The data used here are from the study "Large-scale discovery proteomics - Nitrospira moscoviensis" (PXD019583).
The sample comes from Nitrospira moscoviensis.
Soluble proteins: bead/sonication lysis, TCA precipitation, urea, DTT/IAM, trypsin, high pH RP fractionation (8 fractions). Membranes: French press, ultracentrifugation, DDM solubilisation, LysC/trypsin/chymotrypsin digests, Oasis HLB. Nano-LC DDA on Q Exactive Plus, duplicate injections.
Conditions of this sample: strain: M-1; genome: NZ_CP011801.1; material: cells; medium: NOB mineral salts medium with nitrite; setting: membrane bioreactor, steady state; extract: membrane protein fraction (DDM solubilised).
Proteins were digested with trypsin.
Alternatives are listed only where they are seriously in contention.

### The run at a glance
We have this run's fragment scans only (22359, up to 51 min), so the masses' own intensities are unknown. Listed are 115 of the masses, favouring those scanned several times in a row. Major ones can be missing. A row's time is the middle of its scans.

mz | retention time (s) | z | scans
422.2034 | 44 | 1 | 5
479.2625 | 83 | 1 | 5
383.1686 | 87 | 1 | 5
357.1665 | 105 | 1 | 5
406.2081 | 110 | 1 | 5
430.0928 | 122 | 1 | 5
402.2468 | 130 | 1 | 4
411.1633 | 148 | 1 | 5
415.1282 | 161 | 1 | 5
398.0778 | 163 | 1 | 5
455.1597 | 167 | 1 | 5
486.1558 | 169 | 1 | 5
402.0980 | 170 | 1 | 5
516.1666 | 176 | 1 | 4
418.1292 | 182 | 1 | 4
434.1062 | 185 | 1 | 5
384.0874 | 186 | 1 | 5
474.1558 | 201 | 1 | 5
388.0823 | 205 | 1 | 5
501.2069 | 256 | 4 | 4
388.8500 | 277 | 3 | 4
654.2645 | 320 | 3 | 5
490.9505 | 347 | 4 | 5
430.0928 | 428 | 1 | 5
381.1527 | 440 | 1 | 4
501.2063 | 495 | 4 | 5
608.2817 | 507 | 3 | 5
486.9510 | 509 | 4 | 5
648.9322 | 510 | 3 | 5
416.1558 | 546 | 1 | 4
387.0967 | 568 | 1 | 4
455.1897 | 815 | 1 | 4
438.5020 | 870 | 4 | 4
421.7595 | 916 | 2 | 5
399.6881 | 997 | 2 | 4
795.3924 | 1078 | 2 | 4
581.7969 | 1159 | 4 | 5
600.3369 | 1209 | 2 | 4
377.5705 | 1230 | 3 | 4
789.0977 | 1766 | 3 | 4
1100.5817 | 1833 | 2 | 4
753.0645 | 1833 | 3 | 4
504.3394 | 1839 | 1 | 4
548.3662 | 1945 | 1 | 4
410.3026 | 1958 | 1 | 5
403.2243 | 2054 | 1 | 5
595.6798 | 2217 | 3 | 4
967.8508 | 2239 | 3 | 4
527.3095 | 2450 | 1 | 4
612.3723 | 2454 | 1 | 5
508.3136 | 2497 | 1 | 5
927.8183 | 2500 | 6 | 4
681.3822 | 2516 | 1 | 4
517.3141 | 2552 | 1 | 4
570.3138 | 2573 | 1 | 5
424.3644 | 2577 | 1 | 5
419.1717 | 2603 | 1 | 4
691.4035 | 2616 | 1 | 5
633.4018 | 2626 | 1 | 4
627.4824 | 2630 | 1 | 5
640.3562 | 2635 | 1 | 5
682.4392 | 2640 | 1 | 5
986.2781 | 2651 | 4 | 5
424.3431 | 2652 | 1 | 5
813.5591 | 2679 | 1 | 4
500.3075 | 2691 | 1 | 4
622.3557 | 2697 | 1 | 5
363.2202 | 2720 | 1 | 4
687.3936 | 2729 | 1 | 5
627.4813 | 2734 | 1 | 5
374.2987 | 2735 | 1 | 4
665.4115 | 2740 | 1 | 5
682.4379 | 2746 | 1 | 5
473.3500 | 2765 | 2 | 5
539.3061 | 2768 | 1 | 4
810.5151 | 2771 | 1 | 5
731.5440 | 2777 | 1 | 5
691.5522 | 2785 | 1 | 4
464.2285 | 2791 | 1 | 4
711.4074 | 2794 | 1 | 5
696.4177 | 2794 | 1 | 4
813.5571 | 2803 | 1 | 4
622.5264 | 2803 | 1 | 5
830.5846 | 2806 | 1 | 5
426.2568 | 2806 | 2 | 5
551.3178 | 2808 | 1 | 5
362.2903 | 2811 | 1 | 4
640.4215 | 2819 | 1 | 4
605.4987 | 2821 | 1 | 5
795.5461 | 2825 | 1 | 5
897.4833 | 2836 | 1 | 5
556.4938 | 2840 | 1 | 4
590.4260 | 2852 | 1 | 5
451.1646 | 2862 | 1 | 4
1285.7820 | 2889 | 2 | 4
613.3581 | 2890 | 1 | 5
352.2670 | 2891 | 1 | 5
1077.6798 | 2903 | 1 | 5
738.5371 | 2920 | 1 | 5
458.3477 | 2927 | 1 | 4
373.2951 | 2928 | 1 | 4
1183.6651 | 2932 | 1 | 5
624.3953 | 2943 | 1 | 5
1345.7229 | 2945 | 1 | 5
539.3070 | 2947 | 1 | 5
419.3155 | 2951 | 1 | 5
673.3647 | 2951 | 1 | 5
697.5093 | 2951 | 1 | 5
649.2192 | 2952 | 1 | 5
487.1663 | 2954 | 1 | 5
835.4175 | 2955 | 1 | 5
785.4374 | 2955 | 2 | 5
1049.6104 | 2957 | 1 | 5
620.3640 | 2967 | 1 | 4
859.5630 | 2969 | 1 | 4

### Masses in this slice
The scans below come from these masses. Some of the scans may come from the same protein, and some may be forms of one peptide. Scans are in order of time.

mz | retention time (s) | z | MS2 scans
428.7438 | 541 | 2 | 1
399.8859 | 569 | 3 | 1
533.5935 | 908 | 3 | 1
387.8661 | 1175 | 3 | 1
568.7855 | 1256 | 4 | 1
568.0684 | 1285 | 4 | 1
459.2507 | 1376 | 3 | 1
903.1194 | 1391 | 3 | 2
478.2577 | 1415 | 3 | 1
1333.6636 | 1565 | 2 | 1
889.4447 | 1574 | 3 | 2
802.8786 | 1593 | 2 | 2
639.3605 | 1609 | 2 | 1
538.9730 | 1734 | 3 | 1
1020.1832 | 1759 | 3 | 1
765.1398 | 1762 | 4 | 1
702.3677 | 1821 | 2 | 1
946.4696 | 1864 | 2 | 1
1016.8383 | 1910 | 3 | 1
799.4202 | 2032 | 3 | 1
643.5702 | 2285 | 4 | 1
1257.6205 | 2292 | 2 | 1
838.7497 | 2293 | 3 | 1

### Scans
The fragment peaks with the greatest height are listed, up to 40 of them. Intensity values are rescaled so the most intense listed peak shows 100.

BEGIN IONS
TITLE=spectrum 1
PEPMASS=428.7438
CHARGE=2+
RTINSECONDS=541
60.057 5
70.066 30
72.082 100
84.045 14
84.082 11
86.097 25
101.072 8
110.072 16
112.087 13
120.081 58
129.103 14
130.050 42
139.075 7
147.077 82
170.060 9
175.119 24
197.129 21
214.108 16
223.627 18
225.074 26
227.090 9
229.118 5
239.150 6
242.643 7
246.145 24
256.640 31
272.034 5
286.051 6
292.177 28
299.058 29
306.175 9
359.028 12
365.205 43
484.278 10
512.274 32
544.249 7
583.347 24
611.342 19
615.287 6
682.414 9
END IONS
Labelled peaks:
72.082: immonium V
84.045: immonium Q-17
101.072: immonium Q
110.072: immonium H
112.087: immonium R-17
120.081: immonium F
130.050: y1-17
147.077: y1
229.118: y2-17
246.145: y2
256.640: b4(2+)
306.175: b5(2+)
365.205: b3
484.278: a4
512.274: b4
583.347: a5
611.342: b5
Putative IDs:
* RAHFVVQ: 95%
Source protein: Peptidoglycan-associated lipoprotein (pal, A0A0K2GHI1)

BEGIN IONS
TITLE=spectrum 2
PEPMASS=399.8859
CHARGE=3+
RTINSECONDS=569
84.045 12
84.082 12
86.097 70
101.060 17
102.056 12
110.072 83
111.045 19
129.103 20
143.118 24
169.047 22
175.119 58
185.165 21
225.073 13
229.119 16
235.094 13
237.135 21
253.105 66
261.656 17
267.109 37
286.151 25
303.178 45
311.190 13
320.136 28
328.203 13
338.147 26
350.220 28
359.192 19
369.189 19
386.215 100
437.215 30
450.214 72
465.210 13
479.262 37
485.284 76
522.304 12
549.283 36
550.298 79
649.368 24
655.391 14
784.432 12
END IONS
Labelled peaks:
84.045: immonium Q-17
86.097: immonium L/I
110.072: immonium H
143.118: a2
175.119: y1
286.151: y2-17
303.178: y2
350.220: internal HLV
437.215: internal ADHL
Putative IDs:
* VADHLVM(ox)IQR: 25%
Source protein: ABC transporter, ATP-binding protein (NITMOv2_1752, A0A0K2GC30), if the peptide is right

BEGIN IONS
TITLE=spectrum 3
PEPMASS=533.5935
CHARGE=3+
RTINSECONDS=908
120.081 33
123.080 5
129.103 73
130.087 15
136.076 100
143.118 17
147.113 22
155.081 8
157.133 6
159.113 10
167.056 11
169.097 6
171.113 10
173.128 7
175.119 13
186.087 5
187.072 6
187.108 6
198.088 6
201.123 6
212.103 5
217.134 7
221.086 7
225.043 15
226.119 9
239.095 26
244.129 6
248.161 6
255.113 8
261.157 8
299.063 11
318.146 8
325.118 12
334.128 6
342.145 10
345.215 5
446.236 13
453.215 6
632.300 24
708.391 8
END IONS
Labelled peaks:
120.081: immonium F
129.103: y1-18
130.087: y1-17
136.076: immonium Y
147.113: y1
155.081: internal PG
186.087: internal AN
187.072: internal GE
212.103: b2
244.129: y2-17
261.157: y2
318.146: internal PGY
342.145: b3-17
446.236: y4
632.300: y6
Putative IDs:
* NPFKPGYYGEANNK: 90%
Source protein: Putative Tn7-like transposition protein C (NITMOv2_0118, A0A0K2G6J0)

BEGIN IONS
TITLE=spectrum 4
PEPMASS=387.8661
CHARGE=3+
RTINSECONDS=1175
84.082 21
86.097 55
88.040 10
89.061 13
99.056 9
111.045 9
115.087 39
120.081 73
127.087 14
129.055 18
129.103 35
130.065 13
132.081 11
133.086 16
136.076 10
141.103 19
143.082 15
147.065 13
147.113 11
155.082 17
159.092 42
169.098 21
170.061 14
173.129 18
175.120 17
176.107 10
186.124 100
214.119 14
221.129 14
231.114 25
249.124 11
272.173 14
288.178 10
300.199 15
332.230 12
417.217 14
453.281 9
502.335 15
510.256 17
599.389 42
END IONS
Labelled peaks:
115.087: a2
120.081: immonium F
143.082: b2
159.092: immonium W
175.120: y1
272.173: y2
288.178: y4(2+)
417.217: y6(2+)
510.256: y7(2+)
Putative IDs:
* AAWEEFRPR: 99%
Source protein: Putative Acyl-CoA dehydrogenase (NITMOv2_0068, A0A0K2G6F5)

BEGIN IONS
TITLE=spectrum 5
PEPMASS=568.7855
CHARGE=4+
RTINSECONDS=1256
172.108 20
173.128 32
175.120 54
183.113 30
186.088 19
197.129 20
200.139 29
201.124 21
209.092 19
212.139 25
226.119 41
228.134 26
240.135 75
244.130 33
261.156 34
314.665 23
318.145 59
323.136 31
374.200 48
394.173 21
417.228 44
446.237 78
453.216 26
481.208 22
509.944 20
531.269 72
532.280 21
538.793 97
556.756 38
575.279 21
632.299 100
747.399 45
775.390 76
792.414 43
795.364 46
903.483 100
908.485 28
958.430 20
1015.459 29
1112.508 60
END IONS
Relative to scan 3, this peptide measures about 673.35 Da heavier. The peaks in common include scan 3's y2, y4 and y6.
Labelled peaks:
240.135: b3-18
244.130: y2-17
261.156: y2
318.145: internal PGY
417.228: internal PYR
446.237: y4
481.208: internal PGYY
531.269: internal PYRN
556.756: y10(2+)
575.279: y5
632.299: y6
775.390: internal PYRNPF
795.364: y7
958.430: y8
1015.459: y9
1112.508: y10
Putative IDs:
* GSLPYRNPFKPGYYGEANNK: 90%
Source protein: Putative Tn7-like transposition protein C (NITMOv2_0118, A0A0K2G6J0)

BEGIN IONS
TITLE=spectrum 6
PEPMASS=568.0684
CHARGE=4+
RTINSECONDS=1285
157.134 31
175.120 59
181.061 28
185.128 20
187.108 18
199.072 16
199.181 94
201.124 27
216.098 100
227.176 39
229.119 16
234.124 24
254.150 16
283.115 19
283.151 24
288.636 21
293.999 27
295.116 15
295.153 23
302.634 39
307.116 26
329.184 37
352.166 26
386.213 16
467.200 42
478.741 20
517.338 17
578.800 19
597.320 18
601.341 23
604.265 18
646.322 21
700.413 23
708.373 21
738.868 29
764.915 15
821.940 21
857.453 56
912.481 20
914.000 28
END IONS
Labelled peaks:
175.120: y1
199.072: b2-17
216.098: b2
329.184: b3
601.341: y5
700.413: y6
708.373: y13(2+)
764.915: y14(2+)
821.940: y15(2+)
857.453: y16(2+)
914.000: y17(2+)
Putative IDs:
* SQLIIANLSGRGDKDVQQVAR as its M+1 isotope: 99%
Source protein: Tryptophan synthase beta chain (trpB, A0A0K2GDL4)

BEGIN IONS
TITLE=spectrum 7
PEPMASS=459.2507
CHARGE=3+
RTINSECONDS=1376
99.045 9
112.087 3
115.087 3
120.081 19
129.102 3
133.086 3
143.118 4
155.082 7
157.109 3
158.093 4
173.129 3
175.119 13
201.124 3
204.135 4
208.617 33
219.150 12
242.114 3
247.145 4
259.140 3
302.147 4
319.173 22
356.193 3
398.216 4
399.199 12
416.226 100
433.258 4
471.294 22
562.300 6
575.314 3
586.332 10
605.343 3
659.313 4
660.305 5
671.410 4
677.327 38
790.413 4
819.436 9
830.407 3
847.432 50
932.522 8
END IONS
Labelled peaks:
112.087: immonium R-17
155.082: internal PG
157.109: y1-18
158.093: y1-17
175.119: y1
208.617: y4(2+)
242.114: internal PGS
302.147: y3-17
319.173: y3
398.216: y4-18
399.199: y4-17
416.226: y4
433.258: b3
562.300: b4
586.332: y6
659.313: b5-18
660.305: b5-17
677.327: b5
790.413: b6
819.436: a7
830.407: b7-17
847.432: b7
Putative IDs:
* RYLEDLGIPGSR: 99%
Source protein: Peptidoglycan-associated lipoprotein (pal, A0A0K2GHI1)

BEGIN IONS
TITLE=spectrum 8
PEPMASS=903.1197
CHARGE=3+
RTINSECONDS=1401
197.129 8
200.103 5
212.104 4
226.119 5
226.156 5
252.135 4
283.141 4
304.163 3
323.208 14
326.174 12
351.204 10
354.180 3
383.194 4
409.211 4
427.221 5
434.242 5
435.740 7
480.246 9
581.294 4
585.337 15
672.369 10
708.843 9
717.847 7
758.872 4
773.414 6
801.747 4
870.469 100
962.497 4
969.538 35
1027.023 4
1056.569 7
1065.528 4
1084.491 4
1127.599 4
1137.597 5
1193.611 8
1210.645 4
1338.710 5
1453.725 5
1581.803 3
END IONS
Labelled peaks:
197.129: internal PV
200.103: b3
226.119: internal GAP
252.135: internal PGP
283.141: internal GAPG
304.163: y2
326.174: internal PVE
351.204: internal PGPV
354.180: b5
383.194: internal GPVE
427.221: y8-17(2+)
435.740: y8(2+)
480.246: internal PGPVE
581.294: internal PGPVET
585.337: y5
672.369: y6
773.414: y7
870.469: y8
969.538: y9
1056.569: y10
1127.599: y11
Putative IDs:
* AGAPGPVETIQQD(cam)QMASVPTSPAIER: 10%
* AGAPGPVE(cam)TIQQDQMASVPTSPAIER: 10%
* AGAPGPVETIQQDQM(cam)ASVPTSPAIER: 10%
Source protein: Peptidoglycan-associated lipoprotein (pal, A0A0K2GHI1), if the peptide is right

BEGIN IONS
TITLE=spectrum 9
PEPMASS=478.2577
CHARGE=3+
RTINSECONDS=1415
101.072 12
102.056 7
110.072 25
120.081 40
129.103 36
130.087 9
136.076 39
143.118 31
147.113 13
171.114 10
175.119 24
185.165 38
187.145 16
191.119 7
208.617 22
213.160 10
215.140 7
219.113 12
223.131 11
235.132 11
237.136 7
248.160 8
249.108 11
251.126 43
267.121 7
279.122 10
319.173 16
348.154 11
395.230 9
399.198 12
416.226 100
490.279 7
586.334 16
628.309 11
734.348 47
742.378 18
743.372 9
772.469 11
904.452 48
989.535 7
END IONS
Labelled peaks:
102.056: immonium E
136.076: immonium Y
143.118: internal LG-28
171.114: internal LG
175.119: y1
208.617: y4(2+)
319.173: y3
399.198: y4-17
416.226: y4
490.279: b3
586.334: y6
734.348: b5
904.452: b7
Putative IDs:
* (cam)-RYLEDLGIPGSR: 50%
* RYLED(cam)LGIPGSR: 5%
Source protein: Peptidoglycan-associated lipoprotein (pal, A0A0K2GHI1), if the peptide is right

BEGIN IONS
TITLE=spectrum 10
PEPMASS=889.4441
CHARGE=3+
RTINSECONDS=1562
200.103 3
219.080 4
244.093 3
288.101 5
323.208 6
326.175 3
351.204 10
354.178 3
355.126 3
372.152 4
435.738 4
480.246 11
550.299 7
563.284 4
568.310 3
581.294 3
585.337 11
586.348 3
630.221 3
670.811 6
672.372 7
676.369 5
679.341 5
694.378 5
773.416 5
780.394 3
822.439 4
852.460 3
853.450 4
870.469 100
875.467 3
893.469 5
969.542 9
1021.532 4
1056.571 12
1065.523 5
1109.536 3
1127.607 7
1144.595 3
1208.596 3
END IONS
Labelled peaks:
200.103: b3
219.080: internal M(ox)A
244.093: internal QD
351.204: internal PGPV
354.178: b5
372.152: internal QQD
435.738: y8(2+)
480.246: internal PGPVE
550.299: b7
568.310: y5-17
581.294: internal PGPVET
585.337: y5
672.372: y6
679.341: b8
773.416: y7
780.394: b9
852.460: y8-18
853.450: y8-17
870.469: y8
875.467: b10-18
893.469: b10
969.542: y9
1021.532: b11
1056.571: y10
1127.607: y11
Putative IDs:
* AGAPGPVETIQQDQM(ox)ASVPTSPAIER: 99%
Source protein: Peptidoglycan-associated lipoprotein (pal, A0A0K2GHI1)

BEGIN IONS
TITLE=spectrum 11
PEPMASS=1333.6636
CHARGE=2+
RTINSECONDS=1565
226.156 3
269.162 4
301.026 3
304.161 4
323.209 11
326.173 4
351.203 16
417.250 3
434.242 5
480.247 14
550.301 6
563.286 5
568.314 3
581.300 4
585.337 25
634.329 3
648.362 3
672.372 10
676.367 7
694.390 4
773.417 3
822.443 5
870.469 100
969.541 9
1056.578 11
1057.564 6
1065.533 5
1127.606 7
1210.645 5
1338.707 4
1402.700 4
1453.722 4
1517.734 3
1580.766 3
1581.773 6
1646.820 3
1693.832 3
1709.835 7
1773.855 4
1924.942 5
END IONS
Same neutral mass as scan 10, at another charge and at about the same time. The peaks in common include scan 10's b7, y5, y6, y7, y8, y9, y10 and y11.
Labelled peaks:
304.161: y2
326.173: internal PVE
351.203: internal PGPV
417.250: y3
480.247: internal PGPVE
550.301: b7
568.314: y5-17
585.337: y5
672.372: y6
773.417: y7
870.469: y8
969.541: y9
1056.578: y10
1127.606: y11
1210.645: y12-64
1338.707: y13-64
1402.700: y13
1517.734: y14
1773.855: y16
Putative IDs:
* AGAPGPVETIQQDQM(ox)ASVPTSPAIER: 99%
Source protein: Peptidoglycan-associated lipoprotein (pal, A0A0K2GHI1)

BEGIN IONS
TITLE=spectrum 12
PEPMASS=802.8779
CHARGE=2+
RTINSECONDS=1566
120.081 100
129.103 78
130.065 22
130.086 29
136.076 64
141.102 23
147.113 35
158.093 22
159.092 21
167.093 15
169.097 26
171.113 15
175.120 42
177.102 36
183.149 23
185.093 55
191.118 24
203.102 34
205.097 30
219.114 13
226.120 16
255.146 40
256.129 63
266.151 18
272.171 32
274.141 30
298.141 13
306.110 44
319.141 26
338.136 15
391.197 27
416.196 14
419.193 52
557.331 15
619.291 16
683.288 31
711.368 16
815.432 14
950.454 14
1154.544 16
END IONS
Labelled peaks:
120.081: immonium F
129.103: y1-18
130.086: y1-17
147.113: y1
185.093: b2-18
203.102: b2
256.129: b3-18
274.141: b3
619.291: y7-64
683.288: y7
Putative IDs:
* TTALGFAM(ox)IGM(ox)SGMGK: 65%
* TTALGFAM(ox)IGMSGM(ox)GK: 25%
Source protein: Putative Tn7-like transposition protein C (NITMOv2_0118, A0A0K2G6J0)

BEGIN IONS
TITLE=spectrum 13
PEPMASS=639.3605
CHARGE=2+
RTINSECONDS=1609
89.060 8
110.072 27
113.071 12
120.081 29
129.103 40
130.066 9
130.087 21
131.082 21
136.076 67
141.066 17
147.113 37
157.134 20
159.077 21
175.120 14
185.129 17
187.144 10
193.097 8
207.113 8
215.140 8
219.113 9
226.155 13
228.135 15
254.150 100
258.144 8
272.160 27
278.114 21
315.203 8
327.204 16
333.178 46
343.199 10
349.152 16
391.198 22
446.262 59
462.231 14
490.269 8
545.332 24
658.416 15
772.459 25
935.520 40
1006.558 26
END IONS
Labelled peaks:
129.103: y1-18
130.087: y1-17
131.082: a2
136.076: immonium Y
141.066: b2-18
147.113: y1
157.134: internal LA-28
159.077: b2
185.129: internal LA
187.144: internal TL-28
215.140: internal TL
228.135: internal NL
254.150: b3-18
258.144: y2-18
272.160: b3
278.114: internal YN
315.203: a4
327.204: internal NLV
333.178: y3
343.199: b4
349.152: internal AYN
391.198: internal YNL
446.262: y4
490.269: internal YNLV
545.332: y5
658.416: y6
772.459: y7
935.520: y8
1006.558: y9
Putative IDs:
* GTLAYNLVLGEK: 99%
Source protein: Peptidoglycan-associated lipoprotein (pal, A0A0K2GHI1)

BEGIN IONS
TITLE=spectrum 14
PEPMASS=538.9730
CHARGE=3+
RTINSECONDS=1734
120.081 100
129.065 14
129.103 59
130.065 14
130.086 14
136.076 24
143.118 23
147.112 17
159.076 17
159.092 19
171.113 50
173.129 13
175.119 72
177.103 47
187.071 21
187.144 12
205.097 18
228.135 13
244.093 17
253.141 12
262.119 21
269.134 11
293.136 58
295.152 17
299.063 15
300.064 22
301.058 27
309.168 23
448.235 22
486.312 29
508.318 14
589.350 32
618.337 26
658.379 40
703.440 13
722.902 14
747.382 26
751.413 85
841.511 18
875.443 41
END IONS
Labelled peaks:
120.081: immonium F
129.065: internal GA
143.118: a2
159.076: internal GE-28
171.113: b2
175.119: y1
187.071: internal GE
244.093: internal GEG
486.312: y8(2+)
589.350: y5
658.379: y12(2+)
722.902: y13(2+)
751.413: y14(2+)
841.511: y7-17
Putative IDs:
* IGEGATDILRPFVAR: 90%
Source protein: Putative Acyl-CoA dehydrogenase (NITMOv2_0068, A0A0K2G6F5)

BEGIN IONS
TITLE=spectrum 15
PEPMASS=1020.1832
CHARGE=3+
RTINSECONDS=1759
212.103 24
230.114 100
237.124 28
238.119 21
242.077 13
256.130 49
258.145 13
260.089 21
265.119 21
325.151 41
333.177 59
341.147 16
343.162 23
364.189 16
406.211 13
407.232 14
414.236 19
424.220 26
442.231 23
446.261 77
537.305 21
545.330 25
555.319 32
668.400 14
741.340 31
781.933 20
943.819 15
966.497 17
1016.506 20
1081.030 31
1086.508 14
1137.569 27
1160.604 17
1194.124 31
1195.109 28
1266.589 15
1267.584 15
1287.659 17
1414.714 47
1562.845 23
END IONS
Labelled peaks:
212.103: b2-18
230.114: b2
238.119: internal PGT-18
256.130: internal PGT
258.145: y2-18
333.177: y3
343.162: internal PGTS
442.231: internal PGTSV
446.261: y4
545.330: y5
781.933: y14(2+)
1016.506: y18(2+)
1081.030: y19(2+)
1137.569: y20(2+)
1194.124: y21(2+)
1414.714: y26(2+)
1562.845: y14
Putative IDs:
* TQPGTSVLIEGHC(cam)DERGTLAYNLVLGEK as its M+1 isotope: 90%
Source protein: Peptidoglycan-associated lipoprotein (pal, A0A0K2GHI1)

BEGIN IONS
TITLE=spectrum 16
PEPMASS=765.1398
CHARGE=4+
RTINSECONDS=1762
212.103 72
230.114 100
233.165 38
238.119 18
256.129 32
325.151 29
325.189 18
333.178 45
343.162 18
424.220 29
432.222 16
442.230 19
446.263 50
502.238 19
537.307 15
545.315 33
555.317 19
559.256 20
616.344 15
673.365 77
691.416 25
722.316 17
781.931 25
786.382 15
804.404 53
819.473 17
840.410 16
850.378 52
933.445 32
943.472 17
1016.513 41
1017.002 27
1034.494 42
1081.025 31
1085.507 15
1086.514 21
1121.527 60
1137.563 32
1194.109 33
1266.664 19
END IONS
Labelled peaks:
212.103: b2-18
230.114: b2
238.119: internal PGT-18
256.129: internal PGT
333.178: y3
343.162: internal PGTS
442.230: internal PGTSV
446.263: y4
555.317: internal PGTSVL
781.931: y14(2+)
943.472: y26(3+)
1081.025: y19(2+)
1137.563: y20(2+)
1194.109: y21(2+)
Putative IDs:
* TQPGTSVLIEGHC(cam)DERGTLAYNLVLGEK: 90%
Source protein: Peptidoglycan-associated lipoprotein (pal, A0A0K2GHI1)
Probable co-eluting peptide: M(ox)PSAVGYQPNLSTEMGALQER, 3+, precursor 765.70. Ions: y3 432.222, b6 559.256, y5 616.344, y6 673.365, b7 722.316, y7 804.404, b8 850.378, y8 933.445, y9 1034.494, y10 1121.527

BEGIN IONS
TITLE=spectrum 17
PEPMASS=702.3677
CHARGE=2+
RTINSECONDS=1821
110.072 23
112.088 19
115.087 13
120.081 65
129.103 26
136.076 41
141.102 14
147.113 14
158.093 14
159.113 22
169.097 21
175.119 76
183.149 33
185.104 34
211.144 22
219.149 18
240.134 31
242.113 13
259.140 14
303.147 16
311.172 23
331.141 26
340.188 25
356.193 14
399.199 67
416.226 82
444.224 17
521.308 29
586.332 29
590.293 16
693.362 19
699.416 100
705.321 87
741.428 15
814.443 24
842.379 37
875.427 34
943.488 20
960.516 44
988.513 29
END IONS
Against scan 7, this peptide measures about 27.99 Da heavier. The peaks in common include scan 7's y1, y4 and y6. Shifted by that mass: that scan's b4 to 590.293, b5 to 705.321, b7 to 875.427.
Labelled peaks:
112.088: immonium R-17
136.076: immonium Y
158.093: y1-17
175.119: y1
183.149: internal IP-28
185.104: b1
211.144: internal IP
242.113: internal PGS
331.141: b2-17
399.199: y4-17
416.226: y4
444.224: b3-17
586.332: y6
590.293: b4
693.362: precursor-18(2+)
699.416: y7
705.321: b5
814.443: y8
875.427: b7
943.488: y9
960.516: a8
988.513: b8
Putative IDs:
* (fo)-RYLEDLGIPGSR: 90%
Source protein: Peptidoglycan-associated lipoprotein (pal, A0A0K2GHI1)

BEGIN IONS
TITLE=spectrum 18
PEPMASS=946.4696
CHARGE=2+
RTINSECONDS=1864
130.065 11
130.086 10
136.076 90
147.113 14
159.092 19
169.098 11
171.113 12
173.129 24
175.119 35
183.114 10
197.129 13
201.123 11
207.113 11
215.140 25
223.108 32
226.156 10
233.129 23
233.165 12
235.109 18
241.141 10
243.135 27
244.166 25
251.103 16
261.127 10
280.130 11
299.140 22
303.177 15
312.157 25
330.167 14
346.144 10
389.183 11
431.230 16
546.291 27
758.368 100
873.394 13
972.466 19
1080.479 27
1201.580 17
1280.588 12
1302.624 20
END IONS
Labelled peaks:
175.119: y1
215.140: a2
243.135: b2
312.157: b3-18
330.167: b3
546.291: y4
758.368: y6
873.394: y7
972.466: y8
1201.580: y10
1302.624: y11
Putative IDs:
* LESFLTTQVDPDEIER: 99%
Source protein: Putative Acyl-CoA dehydrogenase (NITMOv2_0068, A0A0K2G6F5)

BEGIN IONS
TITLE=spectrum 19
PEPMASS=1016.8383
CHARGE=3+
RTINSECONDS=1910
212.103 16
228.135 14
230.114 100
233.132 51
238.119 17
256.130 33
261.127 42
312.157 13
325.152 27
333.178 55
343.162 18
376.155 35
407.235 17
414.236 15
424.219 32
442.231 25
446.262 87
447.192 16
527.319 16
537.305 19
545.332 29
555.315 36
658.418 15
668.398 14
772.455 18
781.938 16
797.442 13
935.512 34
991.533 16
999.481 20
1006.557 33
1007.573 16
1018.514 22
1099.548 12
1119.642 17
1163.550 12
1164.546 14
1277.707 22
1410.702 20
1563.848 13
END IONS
Labelled peaks:
212.103: b2-18
228.135: internal NL
230.114: b2
238.119: internal PGT-18
256.130: internal PGT
333.178: y3
343.162: internal PGTS
442.231: internal PGTSV
446.262: y4
527.319: y5-18
545.332: y5
555.315: internal PGTSVL
658.418: y6
772.455: y7
781.938: y14(2+)
935.512: y8
1006.557: y9
1119.642: y10
1277.707: y12
Putative IDs:
* TQPGTSVLIEGHC(triox)DERGTLAYNLVLGEK: 30%
Source protein: Peptidoglycan-associated lipoprotein (pal, A0A0K2GHI1), if the peptide is right

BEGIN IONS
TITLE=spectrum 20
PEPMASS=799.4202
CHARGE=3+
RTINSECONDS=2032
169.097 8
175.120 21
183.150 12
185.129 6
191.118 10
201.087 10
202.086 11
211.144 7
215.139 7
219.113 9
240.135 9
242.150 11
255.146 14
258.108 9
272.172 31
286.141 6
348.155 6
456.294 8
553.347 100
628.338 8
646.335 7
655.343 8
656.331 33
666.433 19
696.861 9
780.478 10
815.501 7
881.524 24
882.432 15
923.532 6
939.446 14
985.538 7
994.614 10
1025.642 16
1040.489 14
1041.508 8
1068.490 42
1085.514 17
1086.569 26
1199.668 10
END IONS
Labelled peaks: nothing assigned
Putative IDs: unknown

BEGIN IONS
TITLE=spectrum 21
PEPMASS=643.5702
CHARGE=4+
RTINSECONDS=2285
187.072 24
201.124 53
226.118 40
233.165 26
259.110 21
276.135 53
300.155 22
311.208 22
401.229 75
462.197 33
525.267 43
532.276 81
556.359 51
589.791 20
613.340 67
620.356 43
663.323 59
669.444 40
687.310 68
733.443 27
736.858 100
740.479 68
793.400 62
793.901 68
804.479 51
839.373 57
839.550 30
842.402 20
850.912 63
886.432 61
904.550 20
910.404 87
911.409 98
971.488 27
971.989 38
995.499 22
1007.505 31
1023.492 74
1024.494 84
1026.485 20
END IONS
Labelled peaks:
226.118: internal PAG
259.110: b2-17
276.135: b2
300.155: internal LAD
401.229: y5(2+)
462.197: b4
525.267: internal PAGLAD
532.276: y7(2+)
589.791: y8(2+)
663.323: y9(2+)
687.310: b7
736.858: y10(2+)
793.400: y11(2+)
793.901: y11(2+)+i
842.402: y12-17(2+)
850.912: y12(2+)
886.432: y13(2+)
971.488: y15(2+)
971.989: y15(2+)+i
Putative IDs:
* FQGEPAGLADIFFDFDRYH(cam)IR: 65%
* FQGEPAGLADIFFDFD(cam)RYHIR: 5%
Source protein: Peptidoglycan-associated lipoprotein (pal, A0A0K2GHI1), if the peptide is right

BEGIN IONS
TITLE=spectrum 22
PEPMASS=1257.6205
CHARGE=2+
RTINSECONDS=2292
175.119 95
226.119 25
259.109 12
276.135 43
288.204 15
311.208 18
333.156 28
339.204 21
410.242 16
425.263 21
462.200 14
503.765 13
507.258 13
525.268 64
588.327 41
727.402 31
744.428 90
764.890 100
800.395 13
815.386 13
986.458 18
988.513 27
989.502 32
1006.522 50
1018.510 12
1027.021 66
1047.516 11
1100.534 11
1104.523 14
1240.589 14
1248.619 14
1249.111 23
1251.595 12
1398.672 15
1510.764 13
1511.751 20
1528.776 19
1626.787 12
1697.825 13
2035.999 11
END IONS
Labelled peaks:
175.119: y1
226.119: internal PAG
259.109: b2-17
276.135: b2
288.204: y2
333.156: b3
339.204: internal PAGL
410.242: internal PAGLA
425.263: y3
462.200: b4
525.268: internal PAGLAD
588.327: y4
727.402: y5-17
744.428: y5
764.890: y11(2+)
800.395: b8
986.458: b10
988.513: y7-18
989.502: y7-17
1006.522: y7
1018.510: y17-17(2+)
1027.021: y17(2+)
1104.523: y8-17
1248.619: precursor-18(2+)
1249.111: precursor-17(2+)
1251.595: y9-17
1398.672: y10-17
1510.764: y11-18
1511.751: y11-17
1528.776: y11
1626.787: y12-17
1697.825: y13-17
2035.999: y17-17
Putative IDs:
* FQGEPAGLADIFFDFDRYHIR: 99%
Source protein: Peptidoglycan-associated lipoprotein (pal, A0A0K2GHI1)

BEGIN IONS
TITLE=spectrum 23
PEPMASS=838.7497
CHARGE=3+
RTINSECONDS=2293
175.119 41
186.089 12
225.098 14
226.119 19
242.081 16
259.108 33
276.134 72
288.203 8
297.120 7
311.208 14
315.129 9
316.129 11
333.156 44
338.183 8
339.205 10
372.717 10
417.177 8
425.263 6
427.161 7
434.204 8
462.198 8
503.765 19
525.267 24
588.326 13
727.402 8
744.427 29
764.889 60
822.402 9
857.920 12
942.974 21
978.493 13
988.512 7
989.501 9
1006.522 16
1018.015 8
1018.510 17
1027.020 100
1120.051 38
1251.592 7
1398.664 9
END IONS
Same neutral mass as scan 22, at another charge and at about the same time. Recurring here: that scan's y1, y2, y3, y4, y5, y7, y11(2+) and y17(2+).
Labelled peaks:
175.119: y1
186.089: internal QG
226.119: internal PAG
259.108: b2-17
276.134: b2
288.203: y2
297.120: internal QGE-18
315.129: internal QGE
316.129: b3-17
333.156: b3
339.205: internal PAGL
372.717: y5(2+)
425.263: y3
434.204: a4
462.198: b4
503.765: y7(2+)
525.267: internal PAGLAD
588.326: y4
727.402: y5-17
744.427: y5
764.889: y11(2+)
822.402: y12(2+)
857.920: y13(2+)
942.974: y15(2+)
978.493: y16(2+)
988.512: y7-18
989.501: y7-17
1006.522: y7
1018.015: y17-18(2+)
1018.510: y17-17(2+)
1027.020: y17(2+)
1120.051: y19(2+)
1251.592: y9-17
1398.664: y10-17
Putative IDs:
* FQGEPAGLADIFFDFDRYHIR: 99%
Source protein: Peptidoglycan-associated lipoprotein (pal, A0A0K2GHI1)

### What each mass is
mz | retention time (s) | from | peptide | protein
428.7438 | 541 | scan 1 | RAHFVVQ | pal
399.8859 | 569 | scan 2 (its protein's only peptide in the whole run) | VADHLVM(ox)IQR (only a guess) | ABC transporter, ATP-binding protein (A0A0K2GC30), if the peptide is right (rests on one peptide)
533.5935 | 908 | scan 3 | NPFKPGYYGEANNK | Putative Tn7-like transposition protein C (A0A0K2G6J0)
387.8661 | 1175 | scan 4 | AAWEEFRPR | Putative Acyl-CoA dehydrogenase (A0A0K2G6F5)
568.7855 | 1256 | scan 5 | GSLPYRNPFKPGYYGEANNK | Putative Tn7-like transposition protein C (A0A0K2G6J0)
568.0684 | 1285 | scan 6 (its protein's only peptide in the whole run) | SQLIIANLSGRGDKDVQQVAR as its M+1 isotope | trpB (rests on one peptide)
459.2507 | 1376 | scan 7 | RYLEDLGIPGSR | pal
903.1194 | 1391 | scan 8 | AGAPGPVETIQQD(cam)QMASVPTSPAIER (only a guess) | pal, if the peptide is right
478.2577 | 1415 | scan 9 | (cam)-RYLEDLGIPGSR (only a guess) | pal, if the peptide is right
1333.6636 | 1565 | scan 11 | AGAPGPVETIQQDQM(ox)ASVPTSPAIER | pal
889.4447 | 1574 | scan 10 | AGAPGPVETIQQDQM(ox)ASVPTSPAIER | pal
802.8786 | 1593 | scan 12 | TTALGFAM(ox)IGM(ox)SGMGK (site uncertain) | Putative Tn7-like transposition protein C (A0A0K2G6J0)
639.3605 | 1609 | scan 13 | GTLAYNLVLGEK | pal
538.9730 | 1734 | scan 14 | IGEGATDILRPFVAR | Putative Acyl-CoA dehydrogenase (A0A0K2G6F5)
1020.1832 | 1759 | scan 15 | TQPGTSVLIEGHC(cam)DERGTLAYNLVLGEK as its M+1 isotope | pal
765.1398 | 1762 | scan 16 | TQPGTSVLIEGHC(cam)DERGTLAYNLVLGEK | pal
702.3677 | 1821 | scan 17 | (fo)-RYLEDLGIPGSR | pal
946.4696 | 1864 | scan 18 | LESFLTTQVDPDEIER | Putative Acyl-CoA dehydrogenase (A0A0K2G6F5)
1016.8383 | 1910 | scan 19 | TQPGTSVLIEGHC(triox)DERGTLAYNLVLGEK (only a guess) | pal, if the peptide is right
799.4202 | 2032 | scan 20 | unknown | -
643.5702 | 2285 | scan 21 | FQGEPAGLADIFFDFDRYH(cam)IR (uncertain) | pal, if the peptide is right
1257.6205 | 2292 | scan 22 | FQGEPAGLADIFFDFDRYHIR | pal
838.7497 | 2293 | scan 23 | FQGEPAGLADIFFDFDRYHIR | pal

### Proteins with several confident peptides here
- Scans 1, 7, 10, 11, 13, 15, 16, 17, 22 and 23: 6 peptides of Peptidoglycan-associated lipoprotein (pal, A0A0K2GHI1). These scans cover residues 45-70, 120-140, 156-183, 190-201 and 227-233 of its 233 residues. Scans 8, 9, 19 and 21 may belong here too.
- Scans 3, 5 and 12: 3 peptides of Putative Tn7-like transposition protein C (NITMOv2_0118, A0A0K2G6J0). These scans cover residues 100-119 and 138-153 of its 530 residues.
- Scans 4, 14 and 18: 3 peptides of Putative Acyl-CoA dehydrogenase (NITMOv2_0068, A0A0K2G6F5). These scans cover residues 63-87 and 447-461 of its 659 residues.